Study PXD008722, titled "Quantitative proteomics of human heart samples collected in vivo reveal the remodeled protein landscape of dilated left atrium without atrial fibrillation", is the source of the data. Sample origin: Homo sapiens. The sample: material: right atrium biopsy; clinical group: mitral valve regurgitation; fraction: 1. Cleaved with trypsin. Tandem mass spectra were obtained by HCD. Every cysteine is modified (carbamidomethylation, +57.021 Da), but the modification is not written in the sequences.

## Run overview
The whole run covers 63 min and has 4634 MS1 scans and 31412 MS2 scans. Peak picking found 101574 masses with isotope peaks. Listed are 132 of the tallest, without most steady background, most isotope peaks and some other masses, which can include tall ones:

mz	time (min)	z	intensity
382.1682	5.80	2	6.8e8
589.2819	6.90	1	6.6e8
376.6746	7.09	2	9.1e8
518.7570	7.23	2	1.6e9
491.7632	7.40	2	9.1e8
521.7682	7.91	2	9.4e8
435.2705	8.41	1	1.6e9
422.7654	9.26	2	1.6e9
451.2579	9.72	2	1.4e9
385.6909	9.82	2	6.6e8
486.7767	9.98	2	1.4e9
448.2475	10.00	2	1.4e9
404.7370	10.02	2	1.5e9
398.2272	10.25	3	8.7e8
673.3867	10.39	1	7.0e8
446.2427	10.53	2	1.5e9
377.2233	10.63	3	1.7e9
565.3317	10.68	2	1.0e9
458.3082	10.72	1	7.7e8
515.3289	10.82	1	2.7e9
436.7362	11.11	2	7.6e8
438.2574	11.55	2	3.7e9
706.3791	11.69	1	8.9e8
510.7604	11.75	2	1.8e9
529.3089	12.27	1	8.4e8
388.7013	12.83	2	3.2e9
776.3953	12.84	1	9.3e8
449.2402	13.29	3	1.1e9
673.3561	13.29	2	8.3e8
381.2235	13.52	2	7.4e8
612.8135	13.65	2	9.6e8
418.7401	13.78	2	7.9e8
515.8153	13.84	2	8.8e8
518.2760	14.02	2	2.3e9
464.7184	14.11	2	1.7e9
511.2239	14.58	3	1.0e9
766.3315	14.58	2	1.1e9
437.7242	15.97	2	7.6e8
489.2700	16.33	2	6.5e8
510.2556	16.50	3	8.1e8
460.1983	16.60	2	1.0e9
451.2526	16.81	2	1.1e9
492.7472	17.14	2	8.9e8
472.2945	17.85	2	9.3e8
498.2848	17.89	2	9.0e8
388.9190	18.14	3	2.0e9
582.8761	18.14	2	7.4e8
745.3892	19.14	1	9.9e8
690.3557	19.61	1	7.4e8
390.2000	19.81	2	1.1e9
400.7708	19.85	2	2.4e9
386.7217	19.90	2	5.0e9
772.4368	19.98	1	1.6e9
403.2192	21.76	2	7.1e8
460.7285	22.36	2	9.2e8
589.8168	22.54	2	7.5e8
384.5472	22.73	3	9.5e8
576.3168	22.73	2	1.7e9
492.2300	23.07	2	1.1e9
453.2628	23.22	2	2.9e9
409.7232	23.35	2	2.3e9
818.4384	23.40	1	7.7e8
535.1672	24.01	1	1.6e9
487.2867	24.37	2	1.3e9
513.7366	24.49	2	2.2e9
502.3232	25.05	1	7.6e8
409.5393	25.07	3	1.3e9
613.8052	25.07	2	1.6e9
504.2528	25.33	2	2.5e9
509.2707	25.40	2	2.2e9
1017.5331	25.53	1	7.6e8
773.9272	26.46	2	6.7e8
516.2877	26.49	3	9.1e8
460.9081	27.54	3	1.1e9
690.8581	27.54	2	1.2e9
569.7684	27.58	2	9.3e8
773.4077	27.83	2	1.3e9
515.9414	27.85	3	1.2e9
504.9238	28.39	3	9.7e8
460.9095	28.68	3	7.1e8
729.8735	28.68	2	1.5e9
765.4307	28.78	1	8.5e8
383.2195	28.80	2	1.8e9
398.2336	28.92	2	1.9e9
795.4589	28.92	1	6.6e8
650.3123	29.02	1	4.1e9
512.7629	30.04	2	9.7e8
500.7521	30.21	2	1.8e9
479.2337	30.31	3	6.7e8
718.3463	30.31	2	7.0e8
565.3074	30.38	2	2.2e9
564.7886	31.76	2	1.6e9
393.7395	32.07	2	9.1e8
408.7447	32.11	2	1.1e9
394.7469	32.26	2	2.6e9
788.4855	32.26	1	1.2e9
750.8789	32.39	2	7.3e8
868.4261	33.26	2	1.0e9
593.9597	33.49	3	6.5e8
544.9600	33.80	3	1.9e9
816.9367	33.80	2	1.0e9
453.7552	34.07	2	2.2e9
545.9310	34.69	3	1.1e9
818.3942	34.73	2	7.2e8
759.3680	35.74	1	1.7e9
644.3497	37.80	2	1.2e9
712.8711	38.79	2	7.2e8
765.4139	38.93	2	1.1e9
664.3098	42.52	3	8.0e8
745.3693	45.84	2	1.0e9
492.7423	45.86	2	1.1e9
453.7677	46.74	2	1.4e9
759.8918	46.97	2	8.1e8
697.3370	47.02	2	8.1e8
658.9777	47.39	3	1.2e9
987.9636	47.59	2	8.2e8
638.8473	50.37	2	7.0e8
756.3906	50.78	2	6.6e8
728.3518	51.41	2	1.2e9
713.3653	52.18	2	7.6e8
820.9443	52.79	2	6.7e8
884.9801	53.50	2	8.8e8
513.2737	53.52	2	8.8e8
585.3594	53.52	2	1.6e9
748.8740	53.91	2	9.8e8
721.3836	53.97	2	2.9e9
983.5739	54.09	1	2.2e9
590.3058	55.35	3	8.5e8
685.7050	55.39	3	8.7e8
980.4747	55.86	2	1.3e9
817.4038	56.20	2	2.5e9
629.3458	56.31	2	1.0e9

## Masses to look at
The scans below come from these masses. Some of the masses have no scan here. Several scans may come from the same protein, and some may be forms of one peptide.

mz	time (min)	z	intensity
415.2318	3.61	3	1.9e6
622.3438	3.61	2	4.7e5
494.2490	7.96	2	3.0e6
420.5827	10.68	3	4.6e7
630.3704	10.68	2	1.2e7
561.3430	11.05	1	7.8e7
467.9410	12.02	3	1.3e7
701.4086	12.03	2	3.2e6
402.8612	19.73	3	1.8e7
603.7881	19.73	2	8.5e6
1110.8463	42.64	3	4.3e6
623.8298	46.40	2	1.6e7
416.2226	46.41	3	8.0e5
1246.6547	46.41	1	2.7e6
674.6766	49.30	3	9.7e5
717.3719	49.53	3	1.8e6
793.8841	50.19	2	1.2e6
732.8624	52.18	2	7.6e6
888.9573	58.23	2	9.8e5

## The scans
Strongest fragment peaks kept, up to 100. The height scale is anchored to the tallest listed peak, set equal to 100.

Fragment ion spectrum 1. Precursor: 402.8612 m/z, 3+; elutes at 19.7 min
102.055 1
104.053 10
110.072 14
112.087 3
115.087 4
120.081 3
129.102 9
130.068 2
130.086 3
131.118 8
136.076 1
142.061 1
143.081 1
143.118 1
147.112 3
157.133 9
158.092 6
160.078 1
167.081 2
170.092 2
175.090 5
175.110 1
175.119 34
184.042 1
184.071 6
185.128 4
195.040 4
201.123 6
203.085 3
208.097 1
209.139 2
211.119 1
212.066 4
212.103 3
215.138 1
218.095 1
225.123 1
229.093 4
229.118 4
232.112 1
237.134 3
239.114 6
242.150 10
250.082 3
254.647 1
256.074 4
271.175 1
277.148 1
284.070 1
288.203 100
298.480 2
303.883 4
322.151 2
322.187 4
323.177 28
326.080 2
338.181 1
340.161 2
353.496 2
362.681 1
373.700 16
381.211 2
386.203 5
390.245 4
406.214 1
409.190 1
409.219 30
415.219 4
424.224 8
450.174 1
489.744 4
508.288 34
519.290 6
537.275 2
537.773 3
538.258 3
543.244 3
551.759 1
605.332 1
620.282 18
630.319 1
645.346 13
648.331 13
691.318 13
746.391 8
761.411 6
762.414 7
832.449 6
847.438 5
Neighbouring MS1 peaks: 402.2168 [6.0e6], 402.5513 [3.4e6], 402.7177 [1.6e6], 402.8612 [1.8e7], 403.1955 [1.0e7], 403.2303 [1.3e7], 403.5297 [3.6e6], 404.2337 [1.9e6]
Fragment ions:
104.053,imm(M)
110.072,imm(H)
112.087,imm(R-NH3)
120.081,imm(F)
158.092,y1-NH3
175.119,y1
209.139,HV-CO internal
211.119,TH-CO internal
212.066,b2-NH3
229.093,b2
237.134,HV internal
239.114,TH internal
254.647,y4²⁺
322.151,TTH-H2O internal
322.187,y2
323.177,y5²⁺
338.181,THV internal
340.161,TTH internal
373.700,y6²⁺
409.219,y3
415.219,y7-H2O²⁺
424.224,y7²⁺
489.744,y8²⁺
508.288,y4
538.258,y9-NH3²⁺
645.346,y5
746.391,y6
847.438,y7
Peptide call: NNMTTHVSFR, probability 99%
Protein: Inactive phospholipase C-like protein 1 (PLCL1, Q15111)

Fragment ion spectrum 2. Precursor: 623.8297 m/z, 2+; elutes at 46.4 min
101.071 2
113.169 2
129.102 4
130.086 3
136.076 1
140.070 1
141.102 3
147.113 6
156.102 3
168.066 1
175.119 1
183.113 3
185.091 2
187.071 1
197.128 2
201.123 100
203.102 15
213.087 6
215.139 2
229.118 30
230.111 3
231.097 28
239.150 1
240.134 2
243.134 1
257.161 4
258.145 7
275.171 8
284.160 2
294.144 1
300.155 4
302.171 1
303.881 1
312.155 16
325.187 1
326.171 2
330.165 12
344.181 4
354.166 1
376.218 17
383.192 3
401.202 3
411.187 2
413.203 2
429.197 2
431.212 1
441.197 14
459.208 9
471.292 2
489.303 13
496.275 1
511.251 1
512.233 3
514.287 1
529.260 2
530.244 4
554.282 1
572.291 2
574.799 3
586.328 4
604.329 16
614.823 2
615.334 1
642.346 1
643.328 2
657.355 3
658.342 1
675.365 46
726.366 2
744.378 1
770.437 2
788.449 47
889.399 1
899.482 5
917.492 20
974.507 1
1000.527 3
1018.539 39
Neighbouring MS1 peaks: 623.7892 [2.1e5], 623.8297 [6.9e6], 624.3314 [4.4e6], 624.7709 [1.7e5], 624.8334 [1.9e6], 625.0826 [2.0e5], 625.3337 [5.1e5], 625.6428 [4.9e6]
Fragment ions:
101.071,imm(Q)
129.102,y1-H2O
130.086,y1-NH3
147.113,y1
187.071,AD internal
197.128,IT-H2O internal
201.123,a2
203.102,TE-CO internal
213.087,TE-H2O internal
215.139,IT internal
229.118,b2
230.111,TQ internal
231.097,TE internal
243.134,EI internal
257.161,y2-H2O
258.145,y2-NH3
275.171,y2
300.155,IAD internal
302.171,a3
312.155,b3-H2O
326.171,ITE-H2O internal
330.165,b3
344.181,ITE internal
376.218,y3
401.202,ADLT internal
429.197,EIAD internal
431.212,a4
441.197,b4-H2O
459.208,b4
471.292,y4-H2O
489.303,y4
554.282,b5-H2O
572.291,b5
604.329,y5
614.823,precursor-H2O²⁺
615.334,a6
643.328,b6
657.355,y6-H2O
658.342,y6-NH3
675.365,y6
770.437,y7-H2O
788.449,y7
899.482,y8-H2O
917.492,y8
1000.527,y9-H2O
1018.539,y9
Peptide call: N[+0.9840]ITEIADLTQK, probability 99%
Protein: Troponin I, cardiac muscle (TNNI3, P19429)

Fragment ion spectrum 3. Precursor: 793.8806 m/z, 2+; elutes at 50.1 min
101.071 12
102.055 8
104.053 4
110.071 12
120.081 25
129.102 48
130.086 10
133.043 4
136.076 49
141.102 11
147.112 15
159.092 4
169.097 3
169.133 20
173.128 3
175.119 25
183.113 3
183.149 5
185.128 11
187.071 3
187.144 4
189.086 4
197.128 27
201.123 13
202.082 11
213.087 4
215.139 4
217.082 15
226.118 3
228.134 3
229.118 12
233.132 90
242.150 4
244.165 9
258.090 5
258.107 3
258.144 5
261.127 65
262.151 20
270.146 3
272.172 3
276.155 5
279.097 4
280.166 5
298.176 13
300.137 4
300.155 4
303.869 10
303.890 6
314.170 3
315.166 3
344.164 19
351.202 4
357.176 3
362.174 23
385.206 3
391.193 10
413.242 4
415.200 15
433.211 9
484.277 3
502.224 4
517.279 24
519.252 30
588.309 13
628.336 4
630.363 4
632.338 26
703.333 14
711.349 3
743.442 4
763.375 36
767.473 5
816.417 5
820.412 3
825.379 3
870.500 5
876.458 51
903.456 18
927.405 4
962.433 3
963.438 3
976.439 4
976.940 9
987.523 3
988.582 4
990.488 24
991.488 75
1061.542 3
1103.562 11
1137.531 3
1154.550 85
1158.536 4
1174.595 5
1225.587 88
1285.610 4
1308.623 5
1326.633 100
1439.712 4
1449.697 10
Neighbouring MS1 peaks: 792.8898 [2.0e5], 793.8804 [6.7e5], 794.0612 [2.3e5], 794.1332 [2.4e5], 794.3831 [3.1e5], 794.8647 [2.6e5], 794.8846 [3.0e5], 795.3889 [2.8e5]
Fragment ions:
101.071,imm(Q)
102.055,imm(E)
104.053,imm(M)
136.076,imm(Y)
175.119,y1
187.144,LT-CO internal
189.086,ES-CO internal
197.128,b2-CH4SO
201.123,DL-CO internal
215.139,LT internal
217.082,ES internal
229.118,DL internal
233.132,a2
242.150,IQ internal
258.107,QE internal
261.127,b2
262.151,y2
279.097,YD internal
298.176,b3-CH4SO
344.164,b3-H2O
362.174,b3
391.193,y3
415.200,b4-H2O
433.211,b4
502.224,y4-NH3
519.252,y4
632.338,y5
763.375,y6
876.458,y7
991.488,y8
1137.531,y9-NH3
1154.550,y9
1225.587,y10
1308.623,y11-H2O
1326.633,y11
1439.712,y12
Peptide call: M[+15.9949]LTAYDLMIQESR, probability 99%
Protein: Inactive phospholipase C-like protein 1 (PLCL1, Q15111)

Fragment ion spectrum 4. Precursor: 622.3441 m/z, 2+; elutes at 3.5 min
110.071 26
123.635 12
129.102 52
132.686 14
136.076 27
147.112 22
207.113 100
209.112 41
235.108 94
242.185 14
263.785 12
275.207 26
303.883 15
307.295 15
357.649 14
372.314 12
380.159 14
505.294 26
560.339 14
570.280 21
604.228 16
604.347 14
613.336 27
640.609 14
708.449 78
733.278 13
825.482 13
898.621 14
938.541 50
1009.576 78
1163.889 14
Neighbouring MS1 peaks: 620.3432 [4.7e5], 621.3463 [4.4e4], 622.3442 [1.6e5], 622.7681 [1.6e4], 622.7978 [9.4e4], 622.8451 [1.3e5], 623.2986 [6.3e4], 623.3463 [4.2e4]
Fragment ions:
110.071,imm(H)
129.102,y1-H2O
136.076,imm(Y)
147.112,y1
207.113,a2
235.108,b2
275.207,y2
505.294,y9²⁺
613.336,precursor-H2O²⁺
708.449,y6
938.541,y8
1009.576,y9
Peptide call: AYATEPHAKKK, probability 98%
Protein: Troponin I, cardiac muscle (TNNI3, P19429)

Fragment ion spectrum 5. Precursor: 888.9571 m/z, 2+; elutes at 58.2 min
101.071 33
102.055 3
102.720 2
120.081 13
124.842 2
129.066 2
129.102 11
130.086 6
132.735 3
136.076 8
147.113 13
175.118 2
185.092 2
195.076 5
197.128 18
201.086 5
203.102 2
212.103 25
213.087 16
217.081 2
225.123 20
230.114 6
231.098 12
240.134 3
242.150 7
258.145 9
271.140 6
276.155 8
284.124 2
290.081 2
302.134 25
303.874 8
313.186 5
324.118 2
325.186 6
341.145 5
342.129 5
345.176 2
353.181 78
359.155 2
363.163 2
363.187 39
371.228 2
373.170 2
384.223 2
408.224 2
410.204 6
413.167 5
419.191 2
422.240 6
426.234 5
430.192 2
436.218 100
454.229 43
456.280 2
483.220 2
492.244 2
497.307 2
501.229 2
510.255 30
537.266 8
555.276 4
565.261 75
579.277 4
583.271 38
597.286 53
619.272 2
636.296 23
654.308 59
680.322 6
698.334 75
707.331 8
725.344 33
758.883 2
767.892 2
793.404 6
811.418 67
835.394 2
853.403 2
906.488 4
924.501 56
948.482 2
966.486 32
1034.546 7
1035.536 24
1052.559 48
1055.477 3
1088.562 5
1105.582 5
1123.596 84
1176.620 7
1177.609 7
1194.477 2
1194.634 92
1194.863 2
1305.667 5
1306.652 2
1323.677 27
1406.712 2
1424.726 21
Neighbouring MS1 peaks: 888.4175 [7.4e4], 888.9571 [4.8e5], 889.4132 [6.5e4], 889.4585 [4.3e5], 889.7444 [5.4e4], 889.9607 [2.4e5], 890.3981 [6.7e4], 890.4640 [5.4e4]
Fragment ions:
101.071,imm(Q)
102.055,imm(E)
120.081,imm(F)
129.102,y1-H2O
130.086,y1-NH3
147.113,y1
197.128,a2
201.086,EA internal
203.102,TE-CO internal
212.103,QT-H2O internal
213.087,TE-H2O internal
217.081,SE internal
225.123,b2
230.114,QT internal
231.098,TE internal
242.150,IQ internal
258.145,y2-H2O
271.140,AAQ internal
276.155,y2
284.124,TEA-H2O internal
302.134,TEA internal
313.186,AQL internal
325.186,a3
341.145,QTE-H2O internal
345.176,y3-H2O
353.181,b3
359.155,QTE internal
363.187,y3
373.170,TEAA internal
384.223,AAQL internal
426.234,a4
430.192,QTEA internal
436.218,b4-H2O
454.229,b4
456.280,QLLT internal
492.244,y4-H2O
510.255,y4
555.276,a5
565.261,b5-H2O
579.277,y5-H2O
583.271,b5
597.286,y5
636.296,b6-H2O
654.308,b6
680.322,y6-H2O
698.334,y6
707.331,b7-H2O
725.344,b7
767.892,y14-H2O²⁺
793.404,y7-H2O
811.418,y7
835.394,b8-H2O
853.403,b8
906.488,y8-H2O
924.501,y8
948.482,b9-H2O
966.486,b9
1034.546,y9-H2O
1035.536,y9-NH3
1052.559,y9
1105.582,y10-H2O
1123.596,y10
1176.620,y11-H2O
1177.609,y11-NH3
1194.634,y11
1305.667,y12-H2O
1306.652,y12-NH3
1323.677,y12
1406.712,y13-H2O
1424.726,y13
Peptide call: [-17.0265]-QIQTEAAQLLTSFSEK, probability 99%
Protein: Regulator of microtubule dynamics protein 1 (RMDN1, Q96DB5)

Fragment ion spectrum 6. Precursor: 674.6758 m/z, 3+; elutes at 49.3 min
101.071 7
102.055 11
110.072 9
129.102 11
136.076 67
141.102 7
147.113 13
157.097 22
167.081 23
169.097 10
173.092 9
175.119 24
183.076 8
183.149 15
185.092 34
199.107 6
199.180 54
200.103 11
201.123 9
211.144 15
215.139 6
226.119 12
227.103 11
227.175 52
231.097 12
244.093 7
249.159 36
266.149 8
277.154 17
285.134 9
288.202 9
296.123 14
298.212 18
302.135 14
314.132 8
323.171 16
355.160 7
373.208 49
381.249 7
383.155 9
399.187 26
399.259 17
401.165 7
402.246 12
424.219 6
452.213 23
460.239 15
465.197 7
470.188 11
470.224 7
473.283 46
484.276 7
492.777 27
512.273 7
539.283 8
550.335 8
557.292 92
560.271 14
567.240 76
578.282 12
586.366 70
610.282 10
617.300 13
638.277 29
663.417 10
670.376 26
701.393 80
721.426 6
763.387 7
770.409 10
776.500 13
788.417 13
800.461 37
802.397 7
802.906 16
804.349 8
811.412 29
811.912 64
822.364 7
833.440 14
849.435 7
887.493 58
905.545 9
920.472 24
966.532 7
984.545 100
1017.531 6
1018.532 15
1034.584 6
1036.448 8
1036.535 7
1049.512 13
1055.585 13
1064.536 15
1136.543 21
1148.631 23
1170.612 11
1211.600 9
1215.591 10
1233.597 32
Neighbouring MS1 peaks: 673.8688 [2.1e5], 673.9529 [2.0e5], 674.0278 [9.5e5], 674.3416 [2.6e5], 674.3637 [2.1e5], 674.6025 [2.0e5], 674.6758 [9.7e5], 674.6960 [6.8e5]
Fragment ions:
102.055,imm(E)
129.102,y1-H2O
136.076,imm(Y)
147.113,y1
249.159,a2
277.154,b2
296.123,PSE-H2O internal
302.135,TEA internal
314.132,PSE internal
373.208,y3
399.187,TEAP internal
401.165,PSES internal
460.239,y4
465.197,YTEA internal
539.283,y5-H2O
557.292,y5
560.271,b5-H2O
578.282,b5
617.300,y11²⁺
670.376,y6
770.409,b7-H2O
788.417,b7
833.440,y7
920.472,y8
1049.512,y9
1136.543,y10
1215.591,y11-H2O
1233.597,y11
Peptide call: LYTEAPLPSESYLPSPEK via the M+1 peak, probability 99%
Protein: Inactive phospholipase C-like protein 1 (PLCL1, Q15111)

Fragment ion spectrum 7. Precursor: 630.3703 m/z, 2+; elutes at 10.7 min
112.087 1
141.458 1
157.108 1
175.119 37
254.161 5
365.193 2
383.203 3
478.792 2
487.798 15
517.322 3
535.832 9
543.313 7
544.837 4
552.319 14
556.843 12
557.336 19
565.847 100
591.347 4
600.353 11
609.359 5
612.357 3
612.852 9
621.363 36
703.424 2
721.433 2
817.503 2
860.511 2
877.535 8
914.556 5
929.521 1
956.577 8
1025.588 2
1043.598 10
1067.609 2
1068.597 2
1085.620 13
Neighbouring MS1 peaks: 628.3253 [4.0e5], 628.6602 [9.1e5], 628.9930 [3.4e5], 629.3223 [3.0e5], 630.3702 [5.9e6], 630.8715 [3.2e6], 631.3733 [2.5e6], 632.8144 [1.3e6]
Fragment ions:
112.087,imm(R-NH3)
157.108,y1-H2O
175.119,y1
254.161,PR internal
365.193,b3-H2O
383.203,b3
517.322,y9²⁺
543.313,b10²⁺
557.336,y10-NH3²⁺
565.847,y10²⁺
621.363,precursor-H2O²⁺
860.511,y8-NH3
877.535,y8
929.521,b9
1067.609,b10-H2O
1068.597,b10-NH3
1085.620,b10
Peptide call: EPRPAPAPIRR, probability 98%
Protein: Troponin I, cardiac muscle (TNNI3, P19429)

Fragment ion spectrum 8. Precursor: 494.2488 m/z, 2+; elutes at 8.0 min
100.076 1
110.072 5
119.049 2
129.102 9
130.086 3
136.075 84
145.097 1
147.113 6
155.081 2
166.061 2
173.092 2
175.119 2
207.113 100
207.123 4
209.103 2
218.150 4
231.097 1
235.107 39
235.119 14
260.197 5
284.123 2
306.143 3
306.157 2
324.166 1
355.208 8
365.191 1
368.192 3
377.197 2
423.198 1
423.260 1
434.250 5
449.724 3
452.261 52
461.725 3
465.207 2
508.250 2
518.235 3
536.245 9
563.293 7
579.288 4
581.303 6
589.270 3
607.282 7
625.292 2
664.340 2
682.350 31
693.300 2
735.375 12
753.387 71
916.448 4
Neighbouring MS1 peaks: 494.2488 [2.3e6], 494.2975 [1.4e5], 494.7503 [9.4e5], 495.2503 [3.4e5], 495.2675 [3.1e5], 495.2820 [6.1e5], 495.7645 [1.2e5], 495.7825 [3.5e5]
Against scan 4, the neutral mass is about 256.19 Da lighter. Shared peaks include scan 4's b2 and y1. Moved by the same mass, divided by the ion's charge: scan 4's y6 to 452.261 (y4 here), y8 to 682.350 (y6 here), y9 to 753.387 (y7 here), y9²⁺ to 377.197 (y7²⁺ here).
Fragment ions:
110.072,imm(H)
129.102,y1-H2O
130.086,y1-NH3
136.075,imm(Y)
145.097,AT-CO internal
147.113,y1
155.081,AT-H2O internal
173.092,AT internal
207.113,a2
207.123,PH-CO internal
209.103,HA internal
218.150,y2
231.097,TE internal
235.107,b2
235.119,PH internal
306.143,b3
306.157,PHA internal
355.208,y3
368.192,y7-H2O²⁺
377.197,y7²⁺
434.250,y4-H2O
449.724,y8-H2O²⁺
452.261,y4
465.207,TEPH internal
563.293,y5-H2O
581.303,y5
664.340,y6-H2O
682.350,y6
735.375,y7-H2O
753.387,y7
916.448,y8
Peptide call: AYATEPHAK, probability 99%
Protein: Troponin I, cardiac muscle (TNNI3, P19429)

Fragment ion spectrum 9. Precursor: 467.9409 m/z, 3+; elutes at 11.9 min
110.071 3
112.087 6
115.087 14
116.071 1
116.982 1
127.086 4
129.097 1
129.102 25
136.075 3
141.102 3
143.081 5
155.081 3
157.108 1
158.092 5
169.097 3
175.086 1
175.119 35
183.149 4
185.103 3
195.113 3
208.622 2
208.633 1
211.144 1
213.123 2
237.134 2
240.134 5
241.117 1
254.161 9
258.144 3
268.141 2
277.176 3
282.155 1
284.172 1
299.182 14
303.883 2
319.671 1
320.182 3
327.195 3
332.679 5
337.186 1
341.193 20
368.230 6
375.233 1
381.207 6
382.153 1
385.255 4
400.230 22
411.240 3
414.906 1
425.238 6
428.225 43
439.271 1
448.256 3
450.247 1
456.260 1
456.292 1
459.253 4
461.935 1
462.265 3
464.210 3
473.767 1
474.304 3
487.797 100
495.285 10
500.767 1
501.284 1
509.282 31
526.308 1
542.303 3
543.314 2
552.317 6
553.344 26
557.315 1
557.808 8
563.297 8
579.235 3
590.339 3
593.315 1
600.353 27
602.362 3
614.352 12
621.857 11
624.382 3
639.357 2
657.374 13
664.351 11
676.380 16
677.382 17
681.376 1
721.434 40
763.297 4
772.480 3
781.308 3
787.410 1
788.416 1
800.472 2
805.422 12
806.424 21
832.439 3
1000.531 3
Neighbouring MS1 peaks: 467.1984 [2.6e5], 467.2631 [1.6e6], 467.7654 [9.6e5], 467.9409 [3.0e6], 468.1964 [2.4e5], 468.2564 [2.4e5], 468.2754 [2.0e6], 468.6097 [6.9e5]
Fragment ions:
112.087,imm(R-NH3)
115.087,a2
141.102,PA-CO internal
143.081,b2
157.108,y1-H2O
158.092,y1-NH3
169.097,PA internal
175.119,y1
183.149,PI-CO internal
211.144,PI internal
240.134,APA internal
254.161,PR internal
277.176,y5²⁺
282.155,b3-NH3
299.182,b3
332.679,b6-NH3²⁺
337.186,PAPA internal
341.193,b6²⁺
368.230,y3-NH3
381.207,b7-NH3²⁺
385.255,y3
400.230,a4
425.238,b8²⁺
428.225,b4
439.271,y8²⁺
456.292,y4
461.935,precursor-H2O³⁺
462.265,precursor-NH3³⁺
473.767,b9²⁺
487.797,y9²⁺
500.767,b10-NH3²⁺
509.282,b10²⁺
543.314,y10-H2O²⁺
552.317,y10²⁺
553.344,y5
557.808,b11²⁺
590.339,PRPAPA internal
614.352,b12²⁺
621.857,y11-NH3²⁺
624.382,y6
657.374,y12-NH3²⁺
664.351,b6-NH3
681.376,b6
721.434,y7
832.439,b8-NH3
1000.531,b10-NH3
Peptide call: AAREPRPAPAPIR, probability 99%
Protein: Troponin I, cardiac muscle (TNNI3, P19429)

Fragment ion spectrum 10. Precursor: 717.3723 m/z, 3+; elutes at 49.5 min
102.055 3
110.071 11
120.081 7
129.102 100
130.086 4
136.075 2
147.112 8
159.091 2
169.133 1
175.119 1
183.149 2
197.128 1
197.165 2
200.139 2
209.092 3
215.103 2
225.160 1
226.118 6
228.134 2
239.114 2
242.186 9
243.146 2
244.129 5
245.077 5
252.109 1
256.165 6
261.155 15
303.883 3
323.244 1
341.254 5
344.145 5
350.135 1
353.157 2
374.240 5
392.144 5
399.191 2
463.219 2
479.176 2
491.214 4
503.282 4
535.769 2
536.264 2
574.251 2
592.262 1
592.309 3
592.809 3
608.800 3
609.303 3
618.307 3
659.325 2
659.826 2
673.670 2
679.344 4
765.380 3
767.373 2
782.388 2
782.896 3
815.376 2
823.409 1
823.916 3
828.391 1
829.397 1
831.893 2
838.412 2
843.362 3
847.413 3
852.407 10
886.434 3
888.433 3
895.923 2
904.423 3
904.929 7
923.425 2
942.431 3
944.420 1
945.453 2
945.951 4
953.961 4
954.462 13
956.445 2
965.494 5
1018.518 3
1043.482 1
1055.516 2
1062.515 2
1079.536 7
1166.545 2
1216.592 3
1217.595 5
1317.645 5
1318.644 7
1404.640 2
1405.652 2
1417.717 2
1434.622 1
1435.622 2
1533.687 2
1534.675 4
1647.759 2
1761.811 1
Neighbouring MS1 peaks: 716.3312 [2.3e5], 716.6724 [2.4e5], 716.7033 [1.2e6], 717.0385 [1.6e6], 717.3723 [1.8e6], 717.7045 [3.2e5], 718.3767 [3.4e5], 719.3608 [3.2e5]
Fragment ions: nothing assigned
Peptide call: unknown

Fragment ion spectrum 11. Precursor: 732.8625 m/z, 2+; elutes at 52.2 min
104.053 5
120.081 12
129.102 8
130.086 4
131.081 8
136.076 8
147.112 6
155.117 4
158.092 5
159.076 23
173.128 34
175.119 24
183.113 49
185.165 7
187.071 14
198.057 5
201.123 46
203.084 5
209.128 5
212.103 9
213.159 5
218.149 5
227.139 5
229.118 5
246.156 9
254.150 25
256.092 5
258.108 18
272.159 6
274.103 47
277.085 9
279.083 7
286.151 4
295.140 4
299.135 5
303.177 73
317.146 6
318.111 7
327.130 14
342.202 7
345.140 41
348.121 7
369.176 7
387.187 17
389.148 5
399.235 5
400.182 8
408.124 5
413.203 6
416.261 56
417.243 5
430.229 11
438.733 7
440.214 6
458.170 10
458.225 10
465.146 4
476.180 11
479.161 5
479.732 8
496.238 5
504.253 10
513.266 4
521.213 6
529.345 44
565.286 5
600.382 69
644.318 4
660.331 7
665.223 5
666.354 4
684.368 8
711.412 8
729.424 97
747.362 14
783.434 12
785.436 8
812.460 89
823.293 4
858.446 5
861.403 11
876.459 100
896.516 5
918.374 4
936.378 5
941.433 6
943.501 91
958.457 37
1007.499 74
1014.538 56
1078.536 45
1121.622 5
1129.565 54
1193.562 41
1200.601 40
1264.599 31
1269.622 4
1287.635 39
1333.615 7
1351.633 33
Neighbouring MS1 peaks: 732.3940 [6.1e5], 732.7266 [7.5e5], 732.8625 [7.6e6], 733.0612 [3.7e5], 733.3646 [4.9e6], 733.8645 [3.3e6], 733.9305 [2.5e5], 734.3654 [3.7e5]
Fragment ions:
104.053,imm(M)
131.081,SA-CO internal
158.092,y1-NH3
159.076,SA internal
173.128,a2
175.119,y1
183.113,b2-H2O
187.071,AD internal
201.123,b2
203.084,AM internal
246.156,y2
254.150,b3-H2O
256.092,SAD-H2O internal
258.108,ADA internal
272.159,b3
274.103,SAD internal
277.085,M[+15.9949]Q[+0.9840] internal
279.083,MM[+15.9949] internal
286.151,y3-NH3
303.177,y3
318.111,DAM internal
345.140,SADA internal
348.121,M[+15.9949]Q[+0.9840]A internal
369.176,b4-H2O
387.187,b4
389.148,ADAM internal
399.235,y4-NH3
408.124,MM[+15.9949]Q[+0.9840] internal
416.261,y4
430.229,a5
438.733,y8²⁺
440.214,b5-H2O
458.225,b5
465.146,DAMM[+15.9949] internal
479.161,AMM[+15.9949]Q[+0.9840] internal
504.253,y9²⁺
529.345,y5
600.382,y6
729.424,y7
812.460,y8-CH4SO
876.459,y8
918.374,b9-H2O
936.378,b9
943.501,y9-CH4SO
1007.499,y9
1014.538,y10-CH4SO
1078.536,y10
1129.565,y11-CH4SO
1193.562,y11
1200.601,y12-CH4SO
1264.599,y12
1287.635,y13-CH4SO
1333.615,y13-H2O
1351.633,y13
Peptide call: ISADAMM[+15.9949]Q[+0.9840]ALLGAR, probability 99%
Protein: Troponin I, cardiac muscle (TNNI3, P19429)

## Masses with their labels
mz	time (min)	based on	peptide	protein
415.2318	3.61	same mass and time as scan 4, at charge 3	AYATEPHAKKK	TNNI3
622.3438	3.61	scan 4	AYATEPHAKKK	TNNI3
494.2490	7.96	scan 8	AYATEPHAK	TNNI3
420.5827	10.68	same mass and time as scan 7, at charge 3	EPRPAPAPIRR	TNNI3
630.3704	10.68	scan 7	EPRPAPAPIRR	TNNI3
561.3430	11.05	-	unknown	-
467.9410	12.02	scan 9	AAREPRPAPAPIR	TNNI3
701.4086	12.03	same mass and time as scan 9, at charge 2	AAREPRPAPAPIR	TNNI3
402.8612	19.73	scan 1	NNMTTHVSFR	PLCL1
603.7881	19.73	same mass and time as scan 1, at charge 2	NNMTTHVSFR	PLCL1
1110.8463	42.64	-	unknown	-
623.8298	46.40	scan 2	N[+0.9840]ITEIADLTQK	TNNI3
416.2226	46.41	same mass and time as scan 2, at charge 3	N[+0.9840]ITEIADLTQK	TNNI3
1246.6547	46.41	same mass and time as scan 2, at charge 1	N[+0.9840]ITEIADLTQK	TNNI3
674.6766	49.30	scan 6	LYTEAPLPSESYLPSPEK via the M+1 peak	PLCL1
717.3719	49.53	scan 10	unknown	-
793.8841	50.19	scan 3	M[+15.9949]LTAYDLMIQESR	PLCL1
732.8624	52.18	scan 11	ISADAMM[+15.9949]Q[+0.9840]ALLGAR	TNNI3
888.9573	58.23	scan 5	[-17.0265]-QIQTEAAQLLTSFSEK	RMDN1

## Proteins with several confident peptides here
- Scans 1, 3 and 6: 3 peptides of Inactive phospholipase C-like protein 1 (PLCL1, Q15111). These scans cover residues 460-469, 515-532 and 967-979 of its 1095 residues.
- Scans 2, 4, 7, 8, 9 and 11: 6 peptides of Troponin I, cardiac muscle (TNNI3, P19429). These scans cover residues 8-21, 28-38, 121-131 and 149-162 of its 210 residues.